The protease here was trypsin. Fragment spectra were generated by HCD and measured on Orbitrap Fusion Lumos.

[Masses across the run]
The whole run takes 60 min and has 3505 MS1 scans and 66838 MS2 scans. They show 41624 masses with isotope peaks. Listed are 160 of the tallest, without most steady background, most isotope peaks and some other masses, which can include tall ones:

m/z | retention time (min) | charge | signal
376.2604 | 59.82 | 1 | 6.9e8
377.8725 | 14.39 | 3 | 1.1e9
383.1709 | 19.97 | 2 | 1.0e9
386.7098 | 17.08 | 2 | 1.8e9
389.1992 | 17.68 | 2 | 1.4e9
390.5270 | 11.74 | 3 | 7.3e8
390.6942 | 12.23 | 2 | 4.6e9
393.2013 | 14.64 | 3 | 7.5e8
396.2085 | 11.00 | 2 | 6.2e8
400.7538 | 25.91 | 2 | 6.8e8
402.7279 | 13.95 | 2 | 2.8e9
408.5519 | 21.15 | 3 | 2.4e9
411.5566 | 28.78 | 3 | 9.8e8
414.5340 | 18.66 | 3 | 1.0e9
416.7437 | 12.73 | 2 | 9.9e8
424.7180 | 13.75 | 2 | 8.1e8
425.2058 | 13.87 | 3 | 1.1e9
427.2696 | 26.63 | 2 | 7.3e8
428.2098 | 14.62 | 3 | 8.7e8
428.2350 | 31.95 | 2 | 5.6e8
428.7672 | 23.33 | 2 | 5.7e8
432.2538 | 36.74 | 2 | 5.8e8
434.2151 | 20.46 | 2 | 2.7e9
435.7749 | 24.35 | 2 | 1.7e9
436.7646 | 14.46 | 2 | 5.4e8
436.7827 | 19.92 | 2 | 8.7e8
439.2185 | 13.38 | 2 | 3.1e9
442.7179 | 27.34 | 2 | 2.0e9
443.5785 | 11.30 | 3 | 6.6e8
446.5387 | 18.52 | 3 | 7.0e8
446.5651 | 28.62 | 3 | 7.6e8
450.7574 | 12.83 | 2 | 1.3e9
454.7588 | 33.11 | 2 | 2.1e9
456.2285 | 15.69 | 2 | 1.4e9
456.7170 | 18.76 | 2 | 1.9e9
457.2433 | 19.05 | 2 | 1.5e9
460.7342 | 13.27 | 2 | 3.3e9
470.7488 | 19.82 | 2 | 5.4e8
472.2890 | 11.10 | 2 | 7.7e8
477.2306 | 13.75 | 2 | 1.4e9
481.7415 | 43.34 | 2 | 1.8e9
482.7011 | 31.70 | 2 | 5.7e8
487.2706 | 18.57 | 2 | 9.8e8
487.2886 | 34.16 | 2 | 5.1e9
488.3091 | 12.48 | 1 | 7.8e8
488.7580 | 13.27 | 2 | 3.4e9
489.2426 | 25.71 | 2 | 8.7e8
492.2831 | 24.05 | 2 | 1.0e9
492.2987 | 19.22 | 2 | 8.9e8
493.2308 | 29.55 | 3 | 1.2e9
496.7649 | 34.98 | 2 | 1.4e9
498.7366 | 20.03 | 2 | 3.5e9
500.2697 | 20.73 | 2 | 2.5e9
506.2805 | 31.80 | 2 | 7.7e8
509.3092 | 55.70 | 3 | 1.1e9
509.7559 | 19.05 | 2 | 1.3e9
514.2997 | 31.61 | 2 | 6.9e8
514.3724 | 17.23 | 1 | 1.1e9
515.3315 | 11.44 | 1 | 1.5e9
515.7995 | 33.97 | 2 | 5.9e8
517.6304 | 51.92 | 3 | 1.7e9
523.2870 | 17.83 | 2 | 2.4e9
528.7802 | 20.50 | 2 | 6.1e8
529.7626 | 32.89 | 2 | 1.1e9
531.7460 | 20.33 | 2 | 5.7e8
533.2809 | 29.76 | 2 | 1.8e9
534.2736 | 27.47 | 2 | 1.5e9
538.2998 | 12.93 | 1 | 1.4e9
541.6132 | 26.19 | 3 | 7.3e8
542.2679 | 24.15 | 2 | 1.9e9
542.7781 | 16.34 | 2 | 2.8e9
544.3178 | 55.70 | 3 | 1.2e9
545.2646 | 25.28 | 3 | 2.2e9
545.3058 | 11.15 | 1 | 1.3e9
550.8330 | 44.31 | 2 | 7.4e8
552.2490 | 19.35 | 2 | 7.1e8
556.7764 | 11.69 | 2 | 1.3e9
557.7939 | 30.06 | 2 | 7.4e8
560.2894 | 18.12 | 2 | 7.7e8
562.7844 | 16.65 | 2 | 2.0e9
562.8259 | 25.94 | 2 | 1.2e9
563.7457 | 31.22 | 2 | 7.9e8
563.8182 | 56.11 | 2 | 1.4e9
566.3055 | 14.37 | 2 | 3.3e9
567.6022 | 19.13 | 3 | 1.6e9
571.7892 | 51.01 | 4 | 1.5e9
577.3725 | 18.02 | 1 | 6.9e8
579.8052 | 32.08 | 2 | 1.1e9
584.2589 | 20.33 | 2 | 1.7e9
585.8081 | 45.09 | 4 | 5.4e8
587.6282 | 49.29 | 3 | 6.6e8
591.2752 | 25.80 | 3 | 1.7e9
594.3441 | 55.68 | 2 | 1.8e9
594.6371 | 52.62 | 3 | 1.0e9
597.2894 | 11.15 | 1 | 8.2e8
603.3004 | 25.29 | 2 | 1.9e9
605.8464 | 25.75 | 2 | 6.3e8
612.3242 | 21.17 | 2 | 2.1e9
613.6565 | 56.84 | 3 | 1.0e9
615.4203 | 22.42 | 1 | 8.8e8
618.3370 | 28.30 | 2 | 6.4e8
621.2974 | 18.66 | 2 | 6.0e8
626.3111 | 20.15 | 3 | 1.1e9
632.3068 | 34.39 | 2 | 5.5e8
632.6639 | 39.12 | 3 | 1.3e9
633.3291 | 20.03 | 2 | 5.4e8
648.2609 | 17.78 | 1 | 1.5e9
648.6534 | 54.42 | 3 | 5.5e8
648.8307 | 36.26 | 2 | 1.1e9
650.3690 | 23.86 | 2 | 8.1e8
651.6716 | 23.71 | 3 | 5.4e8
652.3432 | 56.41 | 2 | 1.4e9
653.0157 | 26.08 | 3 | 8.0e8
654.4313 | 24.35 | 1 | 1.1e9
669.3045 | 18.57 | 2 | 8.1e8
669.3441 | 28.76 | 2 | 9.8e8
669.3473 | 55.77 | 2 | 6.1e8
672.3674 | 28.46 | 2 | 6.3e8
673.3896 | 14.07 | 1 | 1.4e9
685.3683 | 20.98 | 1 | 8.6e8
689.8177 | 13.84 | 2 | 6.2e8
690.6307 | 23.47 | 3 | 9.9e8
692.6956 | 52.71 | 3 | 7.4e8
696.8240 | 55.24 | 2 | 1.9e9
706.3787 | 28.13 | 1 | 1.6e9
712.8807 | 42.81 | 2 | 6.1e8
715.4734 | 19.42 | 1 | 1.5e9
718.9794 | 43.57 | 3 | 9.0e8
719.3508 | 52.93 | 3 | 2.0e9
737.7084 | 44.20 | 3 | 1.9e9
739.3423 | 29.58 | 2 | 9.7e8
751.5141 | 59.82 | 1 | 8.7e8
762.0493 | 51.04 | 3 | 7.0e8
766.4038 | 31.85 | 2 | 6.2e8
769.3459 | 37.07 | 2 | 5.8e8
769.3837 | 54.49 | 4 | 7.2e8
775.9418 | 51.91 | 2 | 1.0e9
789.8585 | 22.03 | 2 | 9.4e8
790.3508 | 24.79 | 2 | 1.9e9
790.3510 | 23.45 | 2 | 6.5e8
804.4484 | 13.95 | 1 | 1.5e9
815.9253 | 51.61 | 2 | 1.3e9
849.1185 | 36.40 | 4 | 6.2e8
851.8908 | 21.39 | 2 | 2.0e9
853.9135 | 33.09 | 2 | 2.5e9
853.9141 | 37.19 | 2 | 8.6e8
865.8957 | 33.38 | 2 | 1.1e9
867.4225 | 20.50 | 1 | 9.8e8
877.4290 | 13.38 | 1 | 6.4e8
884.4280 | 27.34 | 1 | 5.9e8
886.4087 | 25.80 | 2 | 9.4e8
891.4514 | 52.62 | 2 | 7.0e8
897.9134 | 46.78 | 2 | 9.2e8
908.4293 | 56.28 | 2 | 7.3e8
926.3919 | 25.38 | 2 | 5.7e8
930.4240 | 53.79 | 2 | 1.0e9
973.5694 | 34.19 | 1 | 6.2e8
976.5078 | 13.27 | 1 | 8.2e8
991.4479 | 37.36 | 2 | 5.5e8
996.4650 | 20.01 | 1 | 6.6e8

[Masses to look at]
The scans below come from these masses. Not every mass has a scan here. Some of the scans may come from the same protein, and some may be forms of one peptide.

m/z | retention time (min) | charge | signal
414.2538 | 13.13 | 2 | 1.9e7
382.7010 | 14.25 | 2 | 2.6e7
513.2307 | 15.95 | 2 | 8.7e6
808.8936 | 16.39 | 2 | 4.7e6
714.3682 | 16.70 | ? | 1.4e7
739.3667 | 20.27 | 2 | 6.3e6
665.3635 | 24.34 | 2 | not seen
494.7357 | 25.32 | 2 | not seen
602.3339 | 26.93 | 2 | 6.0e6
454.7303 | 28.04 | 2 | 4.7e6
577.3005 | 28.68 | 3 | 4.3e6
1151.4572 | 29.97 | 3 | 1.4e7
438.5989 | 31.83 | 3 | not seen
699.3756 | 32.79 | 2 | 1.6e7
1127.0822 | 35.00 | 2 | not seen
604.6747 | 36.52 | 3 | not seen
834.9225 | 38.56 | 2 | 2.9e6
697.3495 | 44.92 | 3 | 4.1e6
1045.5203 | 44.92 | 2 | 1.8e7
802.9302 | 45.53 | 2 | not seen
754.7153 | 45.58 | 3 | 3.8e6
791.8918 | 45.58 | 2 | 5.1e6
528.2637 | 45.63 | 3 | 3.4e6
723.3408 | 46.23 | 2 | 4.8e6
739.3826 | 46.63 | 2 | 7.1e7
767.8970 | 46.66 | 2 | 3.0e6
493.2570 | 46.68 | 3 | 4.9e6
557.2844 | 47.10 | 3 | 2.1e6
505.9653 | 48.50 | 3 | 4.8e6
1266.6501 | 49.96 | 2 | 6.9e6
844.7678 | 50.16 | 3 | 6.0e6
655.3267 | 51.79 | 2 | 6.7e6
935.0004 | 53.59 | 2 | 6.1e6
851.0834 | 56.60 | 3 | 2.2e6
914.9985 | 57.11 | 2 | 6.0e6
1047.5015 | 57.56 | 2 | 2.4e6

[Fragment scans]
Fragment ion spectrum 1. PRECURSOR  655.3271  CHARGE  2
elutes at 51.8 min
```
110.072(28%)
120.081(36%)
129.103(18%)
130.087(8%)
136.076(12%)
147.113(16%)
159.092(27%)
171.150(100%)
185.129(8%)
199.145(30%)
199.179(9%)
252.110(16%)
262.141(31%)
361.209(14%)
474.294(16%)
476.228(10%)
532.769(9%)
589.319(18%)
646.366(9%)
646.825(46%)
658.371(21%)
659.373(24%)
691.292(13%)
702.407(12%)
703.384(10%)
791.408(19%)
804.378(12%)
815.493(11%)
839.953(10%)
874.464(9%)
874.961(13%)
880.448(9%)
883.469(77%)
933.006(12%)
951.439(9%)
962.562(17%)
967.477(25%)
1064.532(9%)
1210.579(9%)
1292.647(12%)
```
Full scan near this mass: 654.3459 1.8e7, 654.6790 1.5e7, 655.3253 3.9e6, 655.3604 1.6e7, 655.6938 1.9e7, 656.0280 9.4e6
Best hit: VGWSDSFAEALK (90%)
Interpreted peaks:
Imm-F	120.081
Imm-W	159.092
y9	967.477
a2	129.103
y1	147.113
y8	880.448
y11	1210.579
y1-NH3	130.087

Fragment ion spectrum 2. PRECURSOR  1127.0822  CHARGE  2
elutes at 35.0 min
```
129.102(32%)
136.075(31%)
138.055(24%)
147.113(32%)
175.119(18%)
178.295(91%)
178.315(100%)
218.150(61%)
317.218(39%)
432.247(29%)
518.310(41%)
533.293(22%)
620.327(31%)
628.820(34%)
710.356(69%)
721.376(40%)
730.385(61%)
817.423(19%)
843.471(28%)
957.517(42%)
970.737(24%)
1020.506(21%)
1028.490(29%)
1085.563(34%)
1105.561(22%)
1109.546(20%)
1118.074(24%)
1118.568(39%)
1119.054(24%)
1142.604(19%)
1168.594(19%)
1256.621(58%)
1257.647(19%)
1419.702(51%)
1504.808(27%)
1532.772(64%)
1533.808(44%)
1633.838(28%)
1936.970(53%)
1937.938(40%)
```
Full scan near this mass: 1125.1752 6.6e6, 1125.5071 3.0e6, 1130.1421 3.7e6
Best hit: VVYRPDINQGNYLTSTDVAK (99%)
Interpreted peaks:
b12 2+	710.356
b13	1532.772
b6	730.385
y2	218.150
b11	1256.621
b17	1936.970
b12	1419.702
b8	957.517
b4	518.310
y7	721.376
y3	317.218
p-NH3 2+	1118.568
b11 2+	628.820
b9	1085.563
y1	147.113
y1-H2O	129.102
y6	620.327
Imm-Y	136.075
y4	432.247
b14	1633.838
b7	843.471
p-H2O 2+	1118.074
y5	533.293
y11	1168.594
b14 2+	817.423
b10	1142.604

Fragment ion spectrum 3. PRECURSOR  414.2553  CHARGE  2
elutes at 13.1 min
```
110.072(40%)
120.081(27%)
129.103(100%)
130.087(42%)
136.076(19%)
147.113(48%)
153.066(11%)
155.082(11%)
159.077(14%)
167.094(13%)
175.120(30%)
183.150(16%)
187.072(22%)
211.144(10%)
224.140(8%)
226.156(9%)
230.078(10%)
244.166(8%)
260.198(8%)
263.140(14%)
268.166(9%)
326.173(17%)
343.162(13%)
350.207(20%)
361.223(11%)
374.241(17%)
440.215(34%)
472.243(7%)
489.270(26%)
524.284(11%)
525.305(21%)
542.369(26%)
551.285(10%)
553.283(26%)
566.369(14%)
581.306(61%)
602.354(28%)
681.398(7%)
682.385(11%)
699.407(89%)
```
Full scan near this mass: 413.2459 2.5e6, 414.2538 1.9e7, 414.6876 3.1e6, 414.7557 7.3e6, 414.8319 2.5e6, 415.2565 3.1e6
Best hit: KPLDNLK (99%)
Interpreted peaks:
y1-H2O	129.103
y6	699.407
y1	147.113
y1-NH3	130.087
int. PLDN	440.215
y5	602.354
y4	489.270
y6 2+	350.207
int. PLD	326.173
y3	374.241
int. LDN	343.162
y6-NH3	682.385
b5-NH3	551.285
b2	226.156
y2	260.198
y4-NH3	472.243
b6	681.398

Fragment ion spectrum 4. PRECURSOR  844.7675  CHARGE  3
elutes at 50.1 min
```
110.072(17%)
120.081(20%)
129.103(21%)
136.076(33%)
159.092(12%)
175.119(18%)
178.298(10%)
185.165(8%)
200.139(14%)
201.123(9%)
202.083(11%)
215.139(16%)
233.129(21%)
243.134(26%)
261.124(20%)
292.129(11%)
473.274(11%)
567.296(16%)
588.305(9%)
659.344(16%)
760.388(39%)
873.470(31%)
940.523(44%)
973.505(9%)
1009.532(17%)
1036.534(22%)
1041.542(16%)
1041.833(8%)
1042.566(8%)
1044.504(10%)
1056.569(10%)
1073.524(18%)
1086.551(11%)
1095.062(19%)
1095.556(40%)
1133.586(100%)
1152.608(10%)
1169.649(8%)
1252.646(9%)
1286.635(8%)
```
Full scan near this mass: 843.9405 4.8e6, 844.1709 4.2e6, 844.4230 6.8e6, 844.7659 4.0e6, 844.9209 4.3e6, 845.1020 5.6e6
Best hit: no reliable match

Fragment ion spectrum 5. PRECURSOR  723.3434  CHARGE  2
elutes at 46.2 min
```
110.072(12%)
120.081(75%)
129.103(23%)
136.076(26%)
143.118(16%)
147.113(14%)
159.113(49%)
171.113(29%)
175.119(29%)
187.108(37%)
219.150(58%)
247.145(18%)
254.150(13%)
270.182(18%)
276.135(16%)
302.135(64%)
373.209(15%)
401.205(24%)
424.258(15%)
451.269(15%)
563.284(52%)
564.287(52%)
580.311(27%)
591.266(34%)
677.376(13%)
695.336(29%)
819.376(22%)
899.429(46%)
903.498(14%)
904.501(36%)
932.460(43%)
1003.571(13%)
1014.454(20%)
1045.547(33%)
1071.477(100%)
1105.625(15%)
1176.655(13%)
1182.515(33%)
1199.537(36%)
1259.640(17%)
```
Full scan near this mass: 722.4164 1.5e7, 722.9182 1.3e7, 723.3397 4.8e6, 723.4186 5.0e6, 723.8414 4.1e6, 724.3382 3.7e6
Best hit: VFQGDGFDEYLR (99%)
Interpreted peaks:
y9	1071.477
Imm-F	120.081
a2	219.150
y4-NH3	563.284
y7	899.429
y10	1199.537
y10-H2O 2+	591.266
y10-NH3	1182.515
y5	695.336
y1	175.119
y4	580.311
Imm-Y	136.076
y8	1014.454
b2	247.145
int. FQ	276.135
y3	451.269
Likely also present: SVDVILDDDLVDK (2+, m/z 723.37): y1 147.113, b2 187.108, b3 302.135, b4 401.205, y7 819.376, y8 932.460, y9 1045.547, y11 1259.640

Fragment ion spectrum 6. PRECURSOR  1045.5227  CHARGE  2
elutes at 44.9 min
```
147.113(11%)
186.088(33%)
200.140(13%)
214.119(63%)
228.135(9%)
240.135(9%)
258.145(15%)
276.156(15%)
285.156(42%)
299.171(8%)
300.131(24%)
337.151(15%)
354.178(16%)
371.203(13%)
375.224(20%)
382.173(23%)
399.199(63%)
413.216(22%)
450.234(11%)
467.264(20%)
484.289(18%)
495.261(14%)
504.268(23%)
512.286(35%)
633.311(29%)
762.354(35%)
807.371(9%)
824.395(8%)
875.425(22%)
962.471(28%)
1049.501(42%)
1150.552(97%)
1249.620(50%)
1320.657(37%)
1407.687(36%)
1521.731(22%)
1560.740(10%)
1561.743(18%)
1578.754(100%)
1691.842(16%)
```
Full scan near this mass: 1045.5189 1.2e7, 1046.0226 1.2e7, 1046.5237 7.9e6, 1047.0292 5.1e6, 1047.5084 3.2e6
Best hit: VNANIGNSAVTSSIEEEVEK (99%)
Interpreted peaks:
y15	1578.754
y10	1150.552
b4	399.199
b2	214.119
y11	1249.620
b3	285.156
y9	1049.501
y12	1320.657
y13	1407.687
y6	762.354
b5	512.286
int. NA	186.088
y5	633.311
y8	962.471
int. NAN	300.131
y4	504.268
b4-NH3	382.173
int. NANI	413.216
y14	1521.731
y3	375.224
a5	484.289
y15-H2O 13C	1561.743
y16	1691.842
y2-H2O	258.145
y2	276.156
b5-NH3	495.261
a4	371.203
int. NI-CO	200.140
y1	147.113
y15-H2O	1560.740
int. NI	228.135
int. ANI	299.171
b9-NH3	824.395

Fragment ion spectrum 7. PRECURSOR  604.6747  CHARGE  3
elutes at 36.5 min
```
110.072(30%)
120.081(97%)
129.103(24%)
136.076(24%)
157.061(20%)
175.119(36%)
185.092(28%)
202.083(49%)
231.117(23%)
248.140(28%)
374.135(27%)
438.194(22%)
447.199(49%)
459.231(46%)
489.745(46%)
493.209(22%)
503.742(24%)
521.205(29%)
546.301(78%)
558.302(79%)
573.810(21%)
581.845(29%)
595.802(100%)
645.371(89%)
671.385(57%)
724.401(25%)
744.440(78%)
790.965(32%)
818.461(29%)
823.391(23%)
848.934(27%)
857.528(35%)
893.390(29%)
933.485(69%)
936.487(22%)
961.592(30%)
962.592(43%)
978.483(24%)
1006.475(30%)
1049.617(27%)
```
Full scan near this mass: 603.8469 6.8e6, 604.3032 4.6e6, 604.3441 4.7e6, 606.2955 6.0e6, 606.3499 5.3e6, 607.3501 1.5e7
Best hit: ETPQKEQILVVNLSGR as its M+1 isotope (90%)
Interpreted peaks:
y6	645.371
y7	744.440
y5	546.301
y1	175.119
y8	857.528
y14 2+	790.965
int. PQKEQI	724.401
b7-H2O	823.391
b8-H2O	936.487
b4-H2O	438.194

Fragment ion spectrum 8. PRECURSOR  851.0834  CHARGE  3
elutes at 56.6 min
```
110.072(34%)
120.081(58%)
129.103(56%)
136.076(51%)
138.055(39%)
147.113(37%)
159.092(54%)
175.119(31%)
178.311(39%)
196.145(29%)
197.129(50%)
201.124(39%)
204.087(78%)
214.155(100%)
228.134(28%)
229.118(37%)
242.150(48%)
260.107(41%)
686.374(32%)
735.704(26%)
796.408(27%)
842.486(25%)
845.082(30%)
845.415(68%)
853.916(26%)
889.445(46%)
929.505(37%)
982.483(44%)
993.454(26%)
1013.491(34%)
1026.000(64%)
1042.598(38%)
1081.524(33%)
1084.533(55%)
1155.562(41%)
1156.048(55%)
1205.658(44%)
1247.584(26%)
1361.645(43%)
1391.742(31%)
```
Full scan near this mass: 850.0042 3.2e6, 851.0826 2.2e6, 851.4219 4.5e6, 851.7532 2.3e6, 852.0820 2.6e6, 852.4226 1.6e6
Best hit: QIMQSWADAEWYLSRPQ[+0.9840]LAEK (90%)
Interpreted peaks:
a2	214.155
p-NH3 3+	845.415
y17 2+	1026.000
y1-H2O	129.103
Imm-W	159.092
Imm-Y	136.076
b2	242.150
y15 2+	889.445
y16 2+	982.483
y10	1205.658
int. MQ	260.107
y19 2+	1155.562
int. LS	201.124
y9	1042.598
y8	929.505
y1	147.113
y18-NH3 2+	1081.524
y6	686.374
y11	1391.742
p-H2O 3+	845.082
y13 2+	796.408
y14 2+	853.916
y7	842.486

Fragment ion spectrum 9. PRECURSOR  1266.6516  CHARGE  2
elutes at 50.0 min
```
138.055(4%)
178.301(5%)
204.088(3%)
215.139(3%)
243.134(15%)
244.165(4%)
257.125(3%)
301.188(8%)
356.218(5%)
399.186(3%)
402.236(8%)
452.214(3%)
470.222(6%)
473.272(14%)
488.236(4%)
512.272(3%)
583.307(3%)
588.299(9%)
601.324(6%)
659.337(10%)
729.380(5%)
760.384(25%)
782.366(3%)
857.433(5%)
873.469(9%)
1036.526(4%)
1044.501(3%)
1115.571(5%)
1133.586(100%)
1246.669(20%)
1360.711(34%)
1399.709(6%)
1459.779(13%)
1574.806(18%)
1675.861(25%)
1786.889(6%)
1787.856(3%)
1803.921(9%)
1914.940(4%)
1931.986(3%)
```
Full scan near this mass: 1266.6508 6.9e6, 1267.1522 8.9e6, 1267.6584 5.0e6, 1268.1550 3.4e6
Best hit: unidentified

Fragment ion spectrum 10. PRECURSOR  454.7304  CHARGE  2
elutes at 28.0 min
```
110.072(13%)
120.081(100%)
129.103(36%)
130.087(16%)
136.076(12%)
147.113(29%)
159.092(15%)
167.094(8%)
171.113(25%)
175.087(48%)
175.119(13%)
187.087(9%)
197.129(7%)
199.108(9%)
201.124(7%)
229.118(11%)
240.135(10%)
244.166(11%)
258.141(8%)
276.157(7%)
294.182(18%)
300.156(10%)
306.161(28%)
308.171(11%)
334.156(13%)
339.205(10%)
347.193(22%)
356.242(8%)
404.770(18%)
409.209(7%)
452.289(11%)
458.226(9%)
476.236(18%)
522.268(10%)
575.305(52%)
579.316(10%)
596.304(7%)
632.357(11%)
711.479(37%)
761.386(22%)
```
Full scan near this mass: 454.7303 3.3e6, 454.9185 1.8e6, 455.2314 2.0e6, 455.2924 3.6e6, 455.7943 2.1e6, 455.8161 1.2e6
Best hit: FWVEAEK (99%)
Interpreted peaks:
Imm-F	120.081
y5	575.305
y1-H2O	129.103
y1	147.113
a2	306.161
y6	761.386
y3	347.193
y4	476.236
y1-NH3	130.087
Imm-W	159.092
b2	334.156
int. VE	229.118
int. VEA	300.156
y4-H2O	458.226
int. VE-CO	201.124
y2	276.157

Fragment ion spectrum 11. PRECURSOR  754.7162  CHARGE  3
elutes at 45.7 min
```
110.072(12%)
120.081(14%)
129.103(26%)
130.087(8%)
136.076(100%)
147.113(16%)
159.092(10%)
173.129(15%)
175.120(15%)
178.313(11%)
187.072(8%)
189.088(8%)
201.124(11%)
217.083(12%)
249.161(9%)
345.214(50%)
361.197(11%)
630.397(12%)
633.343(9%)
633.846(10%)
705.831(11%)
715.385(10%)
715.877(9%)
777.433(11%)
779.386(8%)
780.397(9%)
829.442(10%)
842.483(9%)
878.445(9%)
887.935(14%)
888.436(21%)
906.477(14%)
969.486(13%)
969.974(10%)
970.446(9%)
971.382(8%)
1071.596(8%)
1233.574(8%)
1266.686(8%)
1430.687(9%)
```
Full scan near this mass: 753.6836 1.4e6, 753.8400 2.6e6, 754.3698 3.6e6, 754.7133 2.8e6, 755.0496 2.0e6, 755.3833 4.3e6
Best hit: unknown

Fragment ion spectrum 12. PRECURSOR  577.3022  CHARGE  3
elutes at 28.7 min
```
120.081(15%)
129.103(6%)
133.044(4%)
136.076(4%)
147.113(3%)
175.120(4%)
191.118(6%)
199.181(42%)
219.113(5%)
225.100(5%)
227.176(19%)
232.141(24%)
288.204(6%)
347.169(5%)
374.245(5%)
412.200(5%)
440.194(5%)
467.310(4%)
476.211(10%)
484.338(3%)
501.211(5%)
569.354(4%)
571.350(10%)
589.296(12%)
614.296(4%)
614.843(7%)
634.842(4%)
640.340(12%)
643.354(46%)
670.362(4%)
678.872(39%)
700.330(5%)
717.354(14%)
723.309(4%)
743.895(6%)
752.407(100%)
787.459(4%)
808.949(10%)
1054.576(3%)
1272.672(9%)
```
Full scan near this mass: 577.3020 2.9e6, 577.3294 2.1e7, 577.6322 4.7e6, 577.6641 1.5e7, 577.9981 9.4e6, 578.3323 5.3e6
Best hit: SHFELTQNTTPIVDK (90%)
Interpreted peaks:
Imm-F	120.081
y5	571.350
y1-H2O	129.103
b2	225.100
b4	501.211
b5	614.296
y1	147.113

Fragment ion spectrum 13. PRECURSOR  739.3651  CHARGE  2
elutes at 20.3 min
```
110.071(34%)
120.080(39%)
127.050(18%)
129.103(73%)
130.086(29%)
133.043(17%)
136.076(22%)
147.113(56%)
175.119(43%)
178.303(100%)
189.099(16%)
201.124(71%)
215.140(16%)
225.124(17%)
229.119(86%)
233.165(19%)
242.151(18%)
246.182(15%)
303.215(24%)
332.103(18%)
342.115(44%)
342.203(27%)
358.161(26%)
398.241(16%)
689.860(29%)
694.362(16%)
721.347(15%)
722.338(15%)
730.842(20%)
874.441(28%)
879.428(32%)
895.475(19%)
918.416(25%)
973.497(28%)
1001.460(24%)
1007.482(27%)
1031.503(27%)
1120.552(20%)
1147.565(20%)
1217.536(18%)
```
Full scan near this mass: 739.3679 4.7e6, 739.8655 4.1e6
Best hit: VEELQNAEFDRK (90%)
Interpreted peaks:
b2	229.119
y1-H2O	129.103
a2	201.124
y1	147.113
Imm-F	120.080
y7	879.428
y1-NH3	130.086
y8	1007.482
b3	358.161
y2	303.215
p-NH3 2+	730.842
y9	1120.552
y5	694.362

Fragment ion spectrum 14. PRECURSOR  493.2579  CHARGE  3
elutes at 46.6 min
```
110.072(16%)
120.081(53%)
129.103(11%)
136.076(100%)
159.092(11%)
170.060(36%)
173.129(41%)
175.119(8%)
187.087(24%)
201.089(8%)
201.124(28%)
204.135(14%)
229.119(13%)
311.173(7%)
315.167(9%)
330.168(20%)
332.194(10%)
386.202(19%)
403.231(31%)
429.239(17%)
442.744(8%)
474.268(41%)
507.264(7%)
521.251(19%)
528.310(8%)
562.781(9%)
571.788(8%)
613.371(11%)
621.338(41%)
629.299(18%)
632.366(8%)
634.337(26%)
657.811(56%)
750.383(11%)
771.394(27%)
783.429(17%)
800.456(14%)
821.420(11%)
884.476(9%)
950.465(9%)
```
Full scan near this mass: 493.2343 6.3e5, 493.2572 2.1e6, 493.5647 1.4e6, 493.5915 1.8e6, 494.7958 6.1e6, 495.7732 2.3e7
Best hit: SLEVVEAEFAAQGK (99%)
Interpreted peaks:
Imm-F	120.081
y5	474.268
a2	173.129
y6	621.338
y4	403.231
b2	201.124
b3	330.168
y4-NH3	386.202
b4	429.239
y2	204.135
int. EV	229.119
y1-H2O	129.103
y8	821.420
y7	750.383
y3	332.194
y3-NH3	315.167
y9	950.465
int. EA	201.089
b5	528.310
y6 2+	311.173
Likely also present: YGDEELHLC[+57.0215]VSR (3+, m/z 493.23): y1 175.119, y4 521.251, y5 634.337, y6 771.394, y7 884.476

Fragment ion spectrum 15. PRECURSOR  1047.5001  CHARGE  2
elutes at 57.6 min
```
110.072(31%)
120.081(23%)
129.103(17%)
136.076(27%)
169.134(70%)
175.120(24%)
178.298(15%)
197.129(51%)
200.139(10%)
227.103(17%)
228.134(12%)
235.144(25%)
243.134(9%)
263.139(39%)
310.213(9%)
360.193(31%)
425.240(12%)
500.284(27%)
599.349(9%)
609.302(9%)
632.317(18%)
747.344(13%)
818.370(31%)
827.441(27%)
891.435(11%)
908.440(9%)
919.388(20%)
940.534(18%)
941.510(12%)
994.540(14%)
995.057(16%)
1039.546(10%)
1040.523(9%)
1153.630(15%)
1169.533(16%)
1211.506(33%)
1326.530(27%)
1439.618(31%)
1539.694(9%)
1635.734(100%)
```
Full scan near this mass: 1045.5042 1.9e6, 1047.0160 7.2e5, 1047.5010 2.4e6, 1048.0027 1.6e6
Best hit: VYPVPVIN[+0.9840]YEGDDFYFR (99%)
Interpreted peaks:
y13	1635.734
int. PV-CO	169.134
int. PV	197.129
b2	263.139
y9	1211.506
b3	360.193
y13 2+	818.370
y11	1439.618
y10	1326.530
Imm-Y	136.076
a2	235.144
y1	175.120
Imm-F	120.081
y7	919.388
y4	632.317
y5	747.344
int. PVIN[+0.9840]	425.240
int. PVI	310.213

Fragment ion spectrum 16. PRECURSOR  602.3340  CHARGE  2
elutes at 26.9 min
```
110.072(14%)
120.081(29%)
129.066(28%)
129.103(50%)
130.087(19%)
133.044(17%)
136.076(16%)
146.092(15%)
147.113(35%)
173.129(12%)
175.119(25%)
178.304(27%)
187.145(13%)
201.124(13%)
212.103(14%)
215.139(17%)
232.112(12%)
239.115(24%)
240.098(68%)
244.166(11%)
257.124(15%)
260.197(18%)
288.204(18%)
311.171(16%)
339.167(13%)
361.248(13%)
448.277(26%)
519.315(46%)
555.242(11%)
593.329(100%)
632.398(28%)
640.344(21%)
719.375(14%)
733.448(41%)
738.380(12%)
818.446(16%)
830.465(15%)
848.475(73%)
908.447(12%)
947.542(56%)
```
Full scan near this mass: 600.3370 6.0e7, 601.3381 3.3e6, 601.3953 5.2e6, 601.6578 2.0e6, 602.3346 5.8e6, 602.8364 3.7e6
Best hit: QQVDTLASTLK (99%)
Interpreted peaks:
p-H2O 2+	593.329
y8	848.475
b2-NH3	240.098
y9	947.542
y1-H2O	129.103
y5	519.315
y7	733.448
y1	147.113
y6	632.398
y4	448.277
b2-H2O	239.115
y1-NH3	130.087
y2	260.197
int. TL	215.139
b2	257.124
y8-H2O	830.465
y3	361.248
b3-NH3	339.167
int. TL-CO	187.145
b7-H2O	738.380
b5-NH3	555.242

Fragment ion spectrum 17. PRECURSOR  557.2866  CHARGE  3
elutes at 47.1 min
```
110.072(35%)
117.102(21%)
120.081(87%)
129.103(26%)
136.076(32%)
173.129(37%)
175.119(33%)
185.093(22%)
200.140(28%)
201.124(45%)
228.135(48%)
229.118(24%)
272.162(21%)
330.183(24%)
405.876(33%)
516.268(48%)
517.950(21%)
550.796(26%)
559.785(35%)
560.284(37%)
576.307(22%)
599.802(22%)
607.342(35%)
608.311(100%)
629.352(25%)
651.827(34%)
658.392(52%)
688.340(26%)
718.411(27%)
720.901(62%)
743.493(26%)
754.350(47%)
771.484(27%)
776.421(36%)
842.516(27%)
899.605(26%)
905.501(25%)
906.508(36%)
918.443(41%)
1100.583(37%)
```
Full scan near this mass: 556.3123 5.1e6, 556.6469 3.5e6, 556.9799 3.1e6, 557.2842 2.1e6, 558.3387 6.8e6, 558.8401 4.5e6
Best hit: TTNHHDIVLSYLQQ as its M+1 isotope (40%) or anything else (60%)
Interpreted peaks:
y10 2+	608.311
b9 2+	516.268
b8	918.443
b10 2+ 13C	560.284
Imm-H	110.072
b10 2+	559.785
Imm-Y	136.076
b2-H2O	185.093
y10-NH3 2+	599.802

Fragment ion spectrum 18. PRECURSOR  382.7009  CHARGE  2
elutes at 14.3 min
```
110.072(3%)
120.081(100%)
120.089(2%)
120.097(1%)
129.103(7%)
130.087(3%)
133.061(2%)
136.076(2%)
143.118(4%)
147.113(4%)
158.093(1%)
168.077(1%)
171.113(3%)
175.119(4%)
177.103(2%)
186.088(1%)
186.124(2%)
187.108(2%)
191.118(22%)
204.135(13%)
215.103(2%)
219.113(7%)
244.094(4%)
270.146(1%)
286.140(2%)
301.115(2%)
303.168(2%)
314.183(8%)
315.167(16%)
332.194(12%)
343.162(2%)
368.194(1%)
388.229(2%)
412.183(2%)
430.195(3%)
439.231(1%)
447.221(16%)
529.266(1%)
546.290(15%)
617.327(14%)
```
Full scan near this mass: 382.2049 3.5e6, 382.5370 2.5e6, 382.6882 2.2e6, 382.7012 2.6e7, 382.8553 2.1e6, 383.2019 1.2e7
Best hit: FAVDQGK (99%)
Interpreted peaks:
Imm-F	120.081
a2	191.118
y4	447.221
y3-NH3	315.167
y5	546.290
y6	617.327
y2	204.135
y3	332.194
y3-H2O	314.183
b2	219.113
y1-H2O	129.103
y1	147.113
int. AV-CO	143.118
int. DQ	244.094
int. AV	171.113
y4-NH3	430.195
y1-NH3	130.087
y2-H2O	186.124
int. DQG	301.115
int. VDQ	343.162
int. AVD	286.140
y2-NH3	187.108
int. VD	215.103
int. QG	186.088
y5-NH3	529.266
int. QG-CO	158.093

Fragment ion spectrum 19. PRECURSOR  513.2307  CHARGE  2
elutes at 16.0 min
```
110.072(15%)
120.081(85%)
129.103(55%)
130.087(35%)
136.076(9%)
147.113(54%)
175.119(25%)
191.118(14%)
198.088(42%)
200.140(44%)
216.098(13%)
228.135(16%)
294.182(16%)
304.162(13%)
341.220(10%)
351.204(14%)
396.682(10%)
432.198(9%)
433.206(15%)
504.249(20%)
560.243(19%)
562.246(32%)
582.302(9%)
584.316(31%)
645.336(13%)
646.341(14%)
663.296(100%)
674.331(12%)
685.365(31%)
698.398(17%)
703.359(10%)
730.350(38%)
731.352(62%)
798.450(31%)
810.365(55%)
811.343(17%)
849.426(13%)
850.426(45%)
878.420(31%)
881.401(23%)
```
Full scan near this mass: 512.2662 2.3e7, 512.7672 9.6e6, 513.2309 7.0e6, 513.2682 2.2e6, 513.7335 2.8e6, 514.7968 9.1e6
Best hit: GSAFTEEER (99%)
Interpreted peaks:
y5	663.296
Imm-F	120.081
y6	810.365
b3-H2O	198.088
y4	562.246
y1	175.119
y7	881.401
y3	433.206
y2	304.162
b3	216.098
y6-H2O 2+	396.682
y7-H2O 2+	432.198

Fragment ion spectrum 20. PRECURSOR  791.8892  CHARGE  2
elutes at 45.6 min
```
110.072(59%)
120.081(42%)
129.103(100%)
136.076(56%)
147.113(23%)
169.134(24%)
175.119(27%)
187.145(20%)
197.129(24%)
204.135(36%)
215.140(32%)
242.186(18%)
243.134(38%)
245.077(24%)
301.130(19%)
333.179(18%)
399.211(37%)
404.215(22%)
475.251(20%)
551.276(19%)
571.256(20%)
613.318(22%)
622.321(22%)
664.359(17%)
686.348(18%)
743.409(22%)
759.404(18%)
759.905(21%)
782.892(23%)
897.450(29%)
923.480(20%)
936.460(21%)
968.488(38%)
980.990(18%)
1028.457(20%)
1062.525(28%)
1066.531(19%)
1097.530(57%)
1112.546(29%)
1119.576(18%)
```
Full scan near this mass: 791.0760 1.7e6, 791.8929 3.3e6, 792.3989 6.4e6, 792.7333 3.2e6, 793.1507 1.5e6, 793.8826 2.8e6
Best hit: EDLKEAFQFAAEGK (99%)
Interpreted peaks:
y1-H2O	129.103
y10	1097.530
Imm-F	120.081
y9	968.488
y2	204.135
y8	897.450
b2	245.077
y1	147.113
p-H2O 2+	782.892
y4	404.215
y11 2+	613.318
y6	622.321
y5	475.251
y3	333.179

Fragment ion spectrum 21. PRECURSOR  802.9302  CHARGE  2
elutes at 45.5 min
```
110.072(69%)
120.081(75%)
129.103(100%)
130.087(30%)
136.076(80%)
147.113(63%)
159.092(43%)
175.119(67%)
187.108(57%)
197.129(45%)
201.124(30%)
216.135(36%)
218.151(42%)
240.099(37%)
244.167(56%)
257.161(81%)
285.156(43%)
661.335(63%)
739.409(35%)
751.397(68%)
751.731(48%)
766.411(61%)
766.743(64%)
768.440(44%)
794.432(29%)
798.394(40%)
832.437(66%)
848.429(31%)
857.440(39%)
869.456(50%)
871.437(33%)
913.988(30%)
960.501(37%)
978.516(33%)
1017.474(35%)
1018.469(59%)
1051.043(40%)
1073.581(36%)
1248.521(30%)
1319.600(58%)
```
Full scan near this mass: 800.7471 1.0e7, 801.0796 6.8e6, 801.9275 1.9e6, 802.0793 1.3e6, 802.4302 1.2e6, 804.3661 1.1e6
Best hit: AFELAIQPVQM[+15.9949]VSR (90%)
Interpreted peaks:
Imm-F	120.081
y1	175.119
y7	832.437
y7-CH4SO	768.440
y8	960.501
y9	1073.581

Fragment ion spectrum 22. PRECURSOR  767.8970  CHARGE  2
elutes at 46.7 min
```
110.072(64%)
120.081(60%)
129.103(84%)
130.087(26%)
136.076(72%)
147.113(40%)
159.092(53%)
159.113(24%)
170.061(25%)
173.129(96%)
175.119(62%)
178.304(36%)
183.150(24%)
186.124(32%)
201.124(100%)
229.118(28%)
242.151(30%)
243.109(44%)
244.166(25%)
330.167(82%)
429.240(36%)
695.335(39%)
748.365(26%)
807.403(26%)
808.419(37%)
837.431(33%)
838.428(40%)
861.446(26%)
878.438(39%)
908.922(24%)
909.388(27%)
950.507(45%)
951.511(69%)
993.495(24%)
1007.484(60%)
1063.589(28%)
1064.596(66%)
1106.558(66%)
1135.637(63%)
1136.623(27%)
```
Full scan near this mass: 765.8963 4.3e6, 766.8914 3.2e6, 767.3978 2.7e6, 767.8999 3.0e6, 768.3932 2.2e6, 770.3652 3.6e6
Compared with scan 14, this peptide measures about 57.03 Da heavier. The peaks in common include that scan's b2, b3 and b4. Shifted by that mass: that scan's y7 to 807.403, y8 to 878.438, y9 to 1007.484.
Best hit: SLEVVEAE[+57.0215]FAAQGK (65%) or anything else (35%)
Interpreted peaks:
b2	201.124
a2	173.129
y1-H2O	129.103
b3	330.167
y10	1106.558
y9	1007.484
Imm-F	120.081
y1	147.113
y8	878.438
b4	429.240
y2-H2O	186.124
y7	807.403
y1-NH3	130.087

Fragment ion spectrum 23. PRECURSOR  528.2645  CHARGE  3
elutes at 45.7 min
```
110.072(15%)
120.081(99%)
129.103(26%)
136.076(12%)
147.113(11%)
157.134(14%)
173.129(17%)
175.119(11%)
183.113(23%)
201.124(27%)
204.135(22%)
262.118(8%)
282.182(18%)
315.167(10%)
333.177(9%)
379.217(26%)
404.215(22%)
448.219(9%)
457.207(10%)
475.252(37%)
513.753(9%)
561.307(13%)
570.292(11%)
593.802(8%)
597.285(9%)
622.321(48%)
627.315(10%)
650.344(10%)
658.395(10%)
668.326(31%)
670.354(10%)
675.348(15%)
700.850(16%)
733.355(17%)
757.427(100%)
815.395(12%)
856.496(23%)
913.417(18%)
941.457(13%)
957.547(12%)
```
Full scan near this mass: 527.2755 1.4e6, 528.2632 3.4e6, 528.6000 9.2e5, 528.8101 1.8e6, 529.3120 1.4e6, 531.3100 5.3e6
Same neutral mass as scan 20, at another charge and at about the same time. Shared peaks include that scan's y1, y2, y3, y4, y5 and y6.
Best hit: EDLKEAFQFAAEGK (90%)
Interpreted peaks:
Imm-F	120.081
y6	622.321
y5	475.252
b6-H2O	668.326
y1-H2O	129.103
y4	404.215
y2	204.135
y7-NH3	733.355
b7-H2O	815.395
y1	147.113
y3-H2O	315.167
b5-H2O	597.285
y3	333.177
Likely also present: VTVPVLWDK (2+, m/z 528.81): b2 201.124, y3 448.219, y4 561.307, y6 757.427, y7 856.496, y8 957.547

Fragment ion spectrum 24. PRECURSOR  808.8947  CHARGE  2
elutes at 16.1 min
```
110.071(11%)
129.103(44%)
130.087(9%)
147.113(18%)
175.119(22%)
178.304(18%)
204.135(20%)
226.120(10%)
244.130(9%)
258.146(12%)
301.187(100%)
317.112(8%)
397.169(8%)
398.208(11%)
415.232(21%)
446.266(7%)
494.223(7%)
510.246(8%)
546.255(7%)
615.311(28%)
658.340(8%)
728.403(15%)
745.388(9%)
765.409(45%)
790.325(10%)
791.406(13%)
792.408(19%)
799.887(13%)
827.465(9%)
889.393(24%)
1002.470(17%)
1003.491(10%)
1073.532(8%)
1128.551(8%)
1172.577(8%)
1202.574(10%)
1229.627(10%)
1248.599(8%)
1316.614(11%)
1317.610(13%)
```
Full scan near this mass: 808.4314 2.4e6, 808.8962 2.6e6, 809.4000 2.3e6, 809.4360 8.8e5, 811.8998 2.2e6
Best hit: SGD[+57.0215]KTDEVIAENPGK (45%) or [+57.0215]-SGDKTDEVIAENPGK (25%) or anything else (30%)
Interpreted peaks (first sequence):
y3	301.187
y1-H2O	129.103
y6	615.311
b8	889.393
y4	415.232
y2	204.135
y1	147.113
b9	1002.470
y7	728.403
b12 13C	1317.610
p-H2O 2+	799.887
y4-NH3	398.208
b12	1316.614
b7	790.325
b11	1202.574
y8	827.465
y1-NH3	130.087
b3	317.112
y11	1172.577
b10	1073.532
b5	546.255

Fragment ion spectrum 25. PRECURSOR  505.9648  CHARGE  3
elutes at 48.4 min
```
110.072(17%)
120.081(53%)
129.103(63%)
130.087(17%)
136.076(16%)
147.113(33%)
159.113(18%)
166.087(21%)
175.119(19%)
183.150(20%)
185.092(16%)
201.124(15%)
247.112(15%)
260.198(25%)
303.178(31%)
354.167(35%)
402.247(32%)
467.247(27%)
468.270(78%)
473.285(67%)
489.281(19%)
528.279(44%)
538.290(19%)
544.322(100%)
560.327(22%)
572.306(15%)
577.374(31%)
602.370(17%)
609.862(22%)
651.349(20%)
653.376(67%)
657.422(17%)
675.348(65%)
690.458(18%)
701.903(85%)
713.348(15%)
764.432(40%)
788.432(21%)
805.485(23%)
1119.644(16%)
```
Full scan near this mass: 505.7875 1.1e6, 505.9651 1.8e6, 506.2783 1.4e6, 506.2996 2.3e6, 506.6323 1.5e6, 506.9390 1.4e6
Best hit: LPSVADKDIGFILK (99%)
Interpreted peaks:
y13 2+	701.903
y13 3+	468.270
y12 2+	653.376
y1-H2O	129.103
Imm-F	120.081
y1	147.113
y5	577.374
y2	260.198
y7	805.485
y11 2+	609.862
y10 2+	560.327
a2	183.150
y6	690.458
y1-NH3	130.087
y10	1119.644
b11 2+	572.306

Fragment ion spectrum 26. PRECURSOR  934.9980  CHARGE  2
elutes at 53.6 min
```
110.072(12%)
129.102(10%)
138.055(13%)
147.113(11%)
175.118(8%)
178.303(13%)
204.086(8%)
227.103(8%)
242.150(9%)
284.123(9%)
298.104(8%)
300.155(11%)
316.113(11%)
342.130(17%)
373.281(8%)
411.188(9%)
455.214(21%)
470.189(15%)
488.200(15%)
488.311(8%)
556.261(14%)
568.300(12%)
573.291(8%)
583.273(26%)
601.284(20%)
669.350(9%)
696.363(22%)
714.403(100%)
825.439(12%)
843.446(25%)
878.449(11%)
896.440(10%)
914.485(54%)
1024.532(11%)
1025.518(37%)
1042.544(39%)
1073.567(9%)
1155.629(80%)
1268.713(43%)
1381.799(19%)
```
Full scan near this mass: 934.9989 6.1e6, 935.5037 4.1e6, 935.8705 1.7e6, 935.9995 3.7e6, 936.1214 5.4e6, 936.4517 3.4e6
Best hit: ATEGELLLQAEPEDLIK (99%)
Interpreted peaks:
y6	714.403
y10	1155.629
y8	914.485
y11	1268.713
y9	1042.544
y9-NH3	1025.518
b6-H2O	583.273
y7	843.446
b7-H2O	696.363
int. PEDL	455.214
b6	601.284
y12	1381.799
int. PED	342.130
b5	488.200
b5-H2O	470.189
y7-H2O	825.439
int. PEDLI	568.300
int. GEL	300.155
y9-H2O	1024.532
int. EGE	316.113
y1	147.113
y1-H2O	129.102
int. LQ	242.150
b3-H2O	284.123
int. EP	227.103
int. EGE-H2O	298.104
y4	488.311
a6	573.291
y3	373.281

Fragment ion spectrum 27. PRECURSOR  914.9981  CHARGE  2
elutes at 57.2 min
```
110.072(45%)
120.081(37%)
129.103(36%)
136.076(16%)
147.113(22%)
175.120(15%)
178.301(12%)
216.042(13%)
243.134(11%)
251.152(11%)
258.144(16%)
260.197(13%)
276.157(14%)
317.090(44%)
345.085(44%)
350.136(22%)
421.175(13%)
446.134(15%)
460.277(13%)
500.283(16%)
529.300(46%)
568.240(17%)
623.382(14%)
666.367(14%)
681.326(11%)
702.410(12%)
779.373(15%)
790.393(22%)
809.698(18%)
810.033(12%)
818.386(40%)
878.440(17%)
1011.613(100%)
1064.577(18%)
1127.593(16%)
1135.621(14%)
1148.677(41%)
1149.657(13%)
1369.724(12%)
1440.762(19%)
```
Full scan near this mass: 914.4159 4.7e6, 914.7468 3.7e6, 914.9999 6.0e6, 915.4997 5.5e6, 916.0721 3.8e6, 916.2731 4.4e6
Best hit: FSDFALHPLVLEALEK (99%)
Interpreted peaks:
y9	1011.613
Imm-H	110.072
y10	1148.677
b7	818.386
Imm-F	120.081
y1-H2O	129.103
b3	350.136
a7	790.393
y1	147.113
b13	1440.762
b5	568.240
b10	1127.593
y2-H2O	258.144
int. PLVLEA	623.382
y2	276.157
int. SDFA	421.175
y4	460.277
y6	702.410
b12	1369.724
int. LH	251.152
b6	681.326
int. LE	243.134

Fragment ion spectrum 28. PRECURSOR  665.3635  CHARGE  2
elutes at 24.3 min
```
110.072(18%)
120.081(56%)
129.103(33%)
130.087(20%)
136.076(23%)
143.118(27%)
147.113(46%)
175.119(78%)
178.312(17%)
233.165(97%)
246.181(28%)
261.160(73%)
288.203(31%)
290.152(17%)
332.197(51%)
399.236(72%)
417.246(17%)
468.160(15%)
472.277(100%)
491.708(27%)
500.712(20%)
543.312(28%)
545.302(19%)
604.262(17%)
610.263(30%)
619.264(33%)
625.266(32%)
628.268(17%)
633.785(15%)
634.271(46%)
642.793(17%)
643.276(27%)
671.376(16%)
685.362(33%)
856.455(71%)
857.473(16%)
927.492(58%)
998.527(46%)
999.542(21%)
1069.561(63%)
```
Best hit: LFAAAGQE[+57.0215]APAVK (70%) or anything else (30%)
Interpreted peaks:
a2	233.165
b2	261.160
y8	856.455
y11	1069.561
y9	927.492
Imm-F	120.081
b3	332.197
y10	998.527
y1	147.113
y1-H2O	129.103
y2	246.181
y1-NH3	130.087
int. FAA	290.152
y6	671.376

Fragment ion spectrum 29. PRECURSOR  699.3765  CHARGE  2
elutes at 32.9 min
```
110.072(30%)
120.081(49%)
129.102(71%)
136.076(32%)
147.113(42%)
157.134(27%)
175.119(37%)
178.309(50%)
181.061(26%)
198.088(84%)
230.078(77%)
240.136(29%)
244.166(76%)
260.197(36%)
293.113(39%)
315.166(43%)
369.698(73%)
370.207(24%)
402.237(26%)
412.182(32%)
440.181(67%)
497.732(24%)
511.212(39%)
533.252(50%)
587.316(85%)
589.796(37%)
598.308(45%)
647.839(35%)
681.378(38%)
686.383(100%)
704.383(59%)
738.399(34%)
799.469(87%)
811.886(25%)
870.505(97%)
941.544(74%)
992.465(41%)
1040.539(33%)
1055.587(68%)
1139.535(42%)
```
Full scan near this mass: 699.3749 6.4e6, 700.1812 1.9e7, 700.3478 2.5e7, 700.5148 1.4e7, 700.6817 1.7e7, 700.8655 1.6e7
Best hit: N[+0.9840]GGLNAAIVGQSAPK (95%)
Interpreted peaks:
y7	686.383
y9	870.505
y8	799.469
y6	587.316
b3	230.078
y2	244.166
y10	941.544
y1-H2O	129.102
y11	1055.587
b5-NH3	440.181
y1	147.113
b6-NH3	511.212
y4	402.237
int. LNAA	370.207

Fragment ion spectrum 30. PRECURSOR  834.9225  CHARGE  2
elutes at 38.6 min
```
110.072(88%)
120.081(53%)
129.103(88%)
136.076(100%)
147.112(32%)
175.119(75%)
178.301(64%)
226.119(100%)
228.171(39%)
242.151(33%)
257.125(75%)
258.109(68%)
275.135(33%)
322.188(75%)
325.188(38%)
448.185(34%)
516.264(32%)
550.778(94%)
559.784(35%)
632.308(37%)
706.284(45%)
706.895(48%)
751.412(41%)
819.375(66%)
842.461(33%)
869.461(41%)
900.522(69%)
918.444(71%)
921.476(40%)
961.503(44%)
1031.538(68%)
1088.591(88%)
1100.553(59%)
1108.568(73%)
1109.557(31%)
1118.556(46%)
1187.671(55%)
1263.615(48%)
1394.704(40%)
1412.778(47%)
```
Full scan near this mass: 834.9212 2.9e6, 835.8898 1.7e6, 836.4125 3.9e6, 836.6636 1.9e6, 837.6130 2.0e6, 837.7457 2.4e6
Best hit: TTNHHDIVLSYLQQ (90%)
Interpreted peaks:
Imm-Y	136.076
b10-H2O 2+	550.778
Imm-H	110.072
y2-H2O	257.125
b8	918.444
y2-NH3	258.109
b9	1031.538
b7	819.375
b10-H2O	1100.553
b11-H2O	1263.615
b10	1118.556
b6	706.284
b12	1394.704
b11-H2O 2+	632.308
b10 2+	559.784
int. LQ	242.151
y2	275.135
b9 2+	516.264

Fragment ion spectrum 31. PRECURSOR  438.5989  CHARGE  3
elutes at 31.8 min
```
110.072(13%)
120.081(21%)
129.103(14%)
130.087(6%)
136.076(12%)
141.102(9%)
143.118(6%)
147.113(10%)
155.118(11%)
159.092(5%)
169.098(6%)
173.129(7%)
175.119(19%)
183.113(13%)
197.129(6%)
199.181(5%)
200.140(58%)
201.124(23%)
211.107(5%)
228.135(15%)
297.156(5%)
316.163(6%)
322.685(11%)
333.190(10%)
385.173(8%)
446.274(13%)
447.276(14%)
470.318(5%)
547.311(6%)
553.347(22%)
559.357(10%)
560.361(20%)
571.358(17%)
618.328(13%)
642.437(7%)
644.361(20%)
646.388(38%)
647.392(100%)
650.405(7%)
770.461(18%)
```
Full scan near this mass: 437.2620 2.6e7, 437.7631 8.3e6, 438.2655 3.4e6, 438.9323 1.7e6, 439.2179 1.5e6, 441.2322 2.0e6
Best hit: RLSITVPADTIK (90%)
Interpreted peaks:
b5-H2O	553.347
y6	644.361
b5	571.358
y1-H2O	129.103
y6 2+	322.685
y1	147.113
y1-NH3	130.087
y5	547.311
Likely also present: NLSLLSAR (2+, m/z 437.26): y1 175.119, b2 228.135, y3 333.190, y4 446.274, y5 559.357, y6 646.388

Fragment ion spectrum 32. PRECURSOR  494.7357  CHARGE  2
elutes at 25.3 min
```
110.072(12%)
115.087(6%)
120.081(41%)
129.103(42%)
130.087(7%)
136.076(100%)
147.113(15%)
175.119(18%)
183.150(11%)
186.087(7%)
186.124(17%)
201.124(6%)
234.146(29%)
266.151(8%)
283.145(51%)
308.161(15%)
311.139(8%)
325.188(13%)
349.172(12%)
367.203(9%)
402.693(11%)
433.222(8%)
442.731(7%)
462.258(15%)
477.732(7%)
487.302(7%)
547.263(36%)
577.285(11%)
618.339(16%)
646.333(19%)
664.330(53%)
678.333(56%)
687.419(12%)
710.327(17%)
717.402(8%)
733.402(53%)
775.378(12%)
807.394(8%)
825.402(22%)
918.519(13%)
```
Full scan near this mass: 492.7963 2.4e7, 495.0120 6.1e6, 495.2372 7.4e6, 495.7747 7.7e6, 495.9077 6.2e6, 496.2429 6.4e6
Best hit: YFTDLDSK (99%)
Interpreted peaks:
Imm-Y	136.076
y6	678.333
a2	283.145
y1-H2O	129.103
Imm-F	120.081
y2	234.146
y7	825.402
y4	462.258
y1	147.113
y3	349.172
y5	577.285
b2	311.139
y7-H2O	807.394
y1-NH3	130.087

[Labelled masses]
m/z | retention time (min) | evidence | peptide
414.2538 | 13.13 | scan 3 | KPLDNLK
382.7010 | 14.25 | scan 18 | FAVDQGK
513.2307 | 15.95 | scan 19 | GSAFTEEER
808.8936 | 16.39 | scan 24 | SGD[+57.0215]KTDEVIAENPGK (only a guess)
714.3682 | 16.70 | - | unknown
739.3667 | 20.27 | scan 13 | VEELQNAEFDRK
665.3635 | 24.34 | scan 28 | LFAAAGQE[+57.0215]APAVK (uncertain)
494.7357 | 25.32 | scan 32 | YFTDLDSK
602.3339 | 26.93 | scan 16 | QQVDTLASTLK
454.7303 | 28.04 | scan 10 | FWVEAEK
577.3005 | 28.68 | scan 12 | SHFELTQNTTPIVDK
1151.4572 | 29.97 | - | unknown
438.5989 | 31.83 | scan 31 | RLSITVPADTIK
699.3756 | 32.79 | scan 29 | N[+0.9840]GGLNAAIVGQSAPK
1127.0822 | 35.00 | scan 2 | VVYRPDINQGNYLTSTDVAK
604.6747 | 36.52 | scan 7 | ETPQKEQILVVNLSGR as its M+1 isotope
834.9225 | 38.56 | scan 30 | TTNHHDIVLSYLQQ
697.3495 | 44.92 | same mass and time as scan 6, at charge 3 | VNANIGNSAVTSSIEEEVEK
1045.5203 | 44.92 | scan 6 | VNANIGNSAVTSSIEEEVEK
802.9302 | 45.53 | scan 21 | AFELAIQPVQM[+15.9949]VSR
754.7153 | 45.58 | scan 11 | unknown
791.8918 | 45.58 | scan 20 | EDLKEAFQFAAEGK
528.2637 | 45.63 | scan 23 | EDLKEAFQFAAEGK
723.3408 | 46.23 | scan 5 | VFQGDGFDEYLR
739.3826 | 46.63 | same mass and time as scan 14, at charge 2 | SLEVVEAEFAAQGK
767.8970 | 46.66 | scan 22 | SLEVVEAE[+57.0215]FAAQGK (uncertain)
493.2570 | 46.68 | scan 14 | SLEVVEAEFAAQGK
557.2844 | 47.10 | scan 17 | TTNHHDIVLSYLQQ as its M+1 isotope (only a guess)
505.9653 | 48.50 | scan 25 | LPSVADKDIGFILK
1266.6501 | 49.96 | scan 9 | unknown
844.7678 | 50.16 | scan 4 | unknown
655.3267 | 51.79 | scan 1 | VGWSDSFAEALK
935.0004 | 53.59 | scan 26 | ATEGELLLQAEPEDLIK
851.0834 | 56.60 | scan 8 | QIMQSWADAEWYLSRPQ[+0.9840]LAEK
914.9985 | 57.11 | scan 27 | FSDFALHPLVLEALEK
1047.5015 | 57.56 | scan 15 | VYPVPVIN[+0.9840]YEGDDFYFR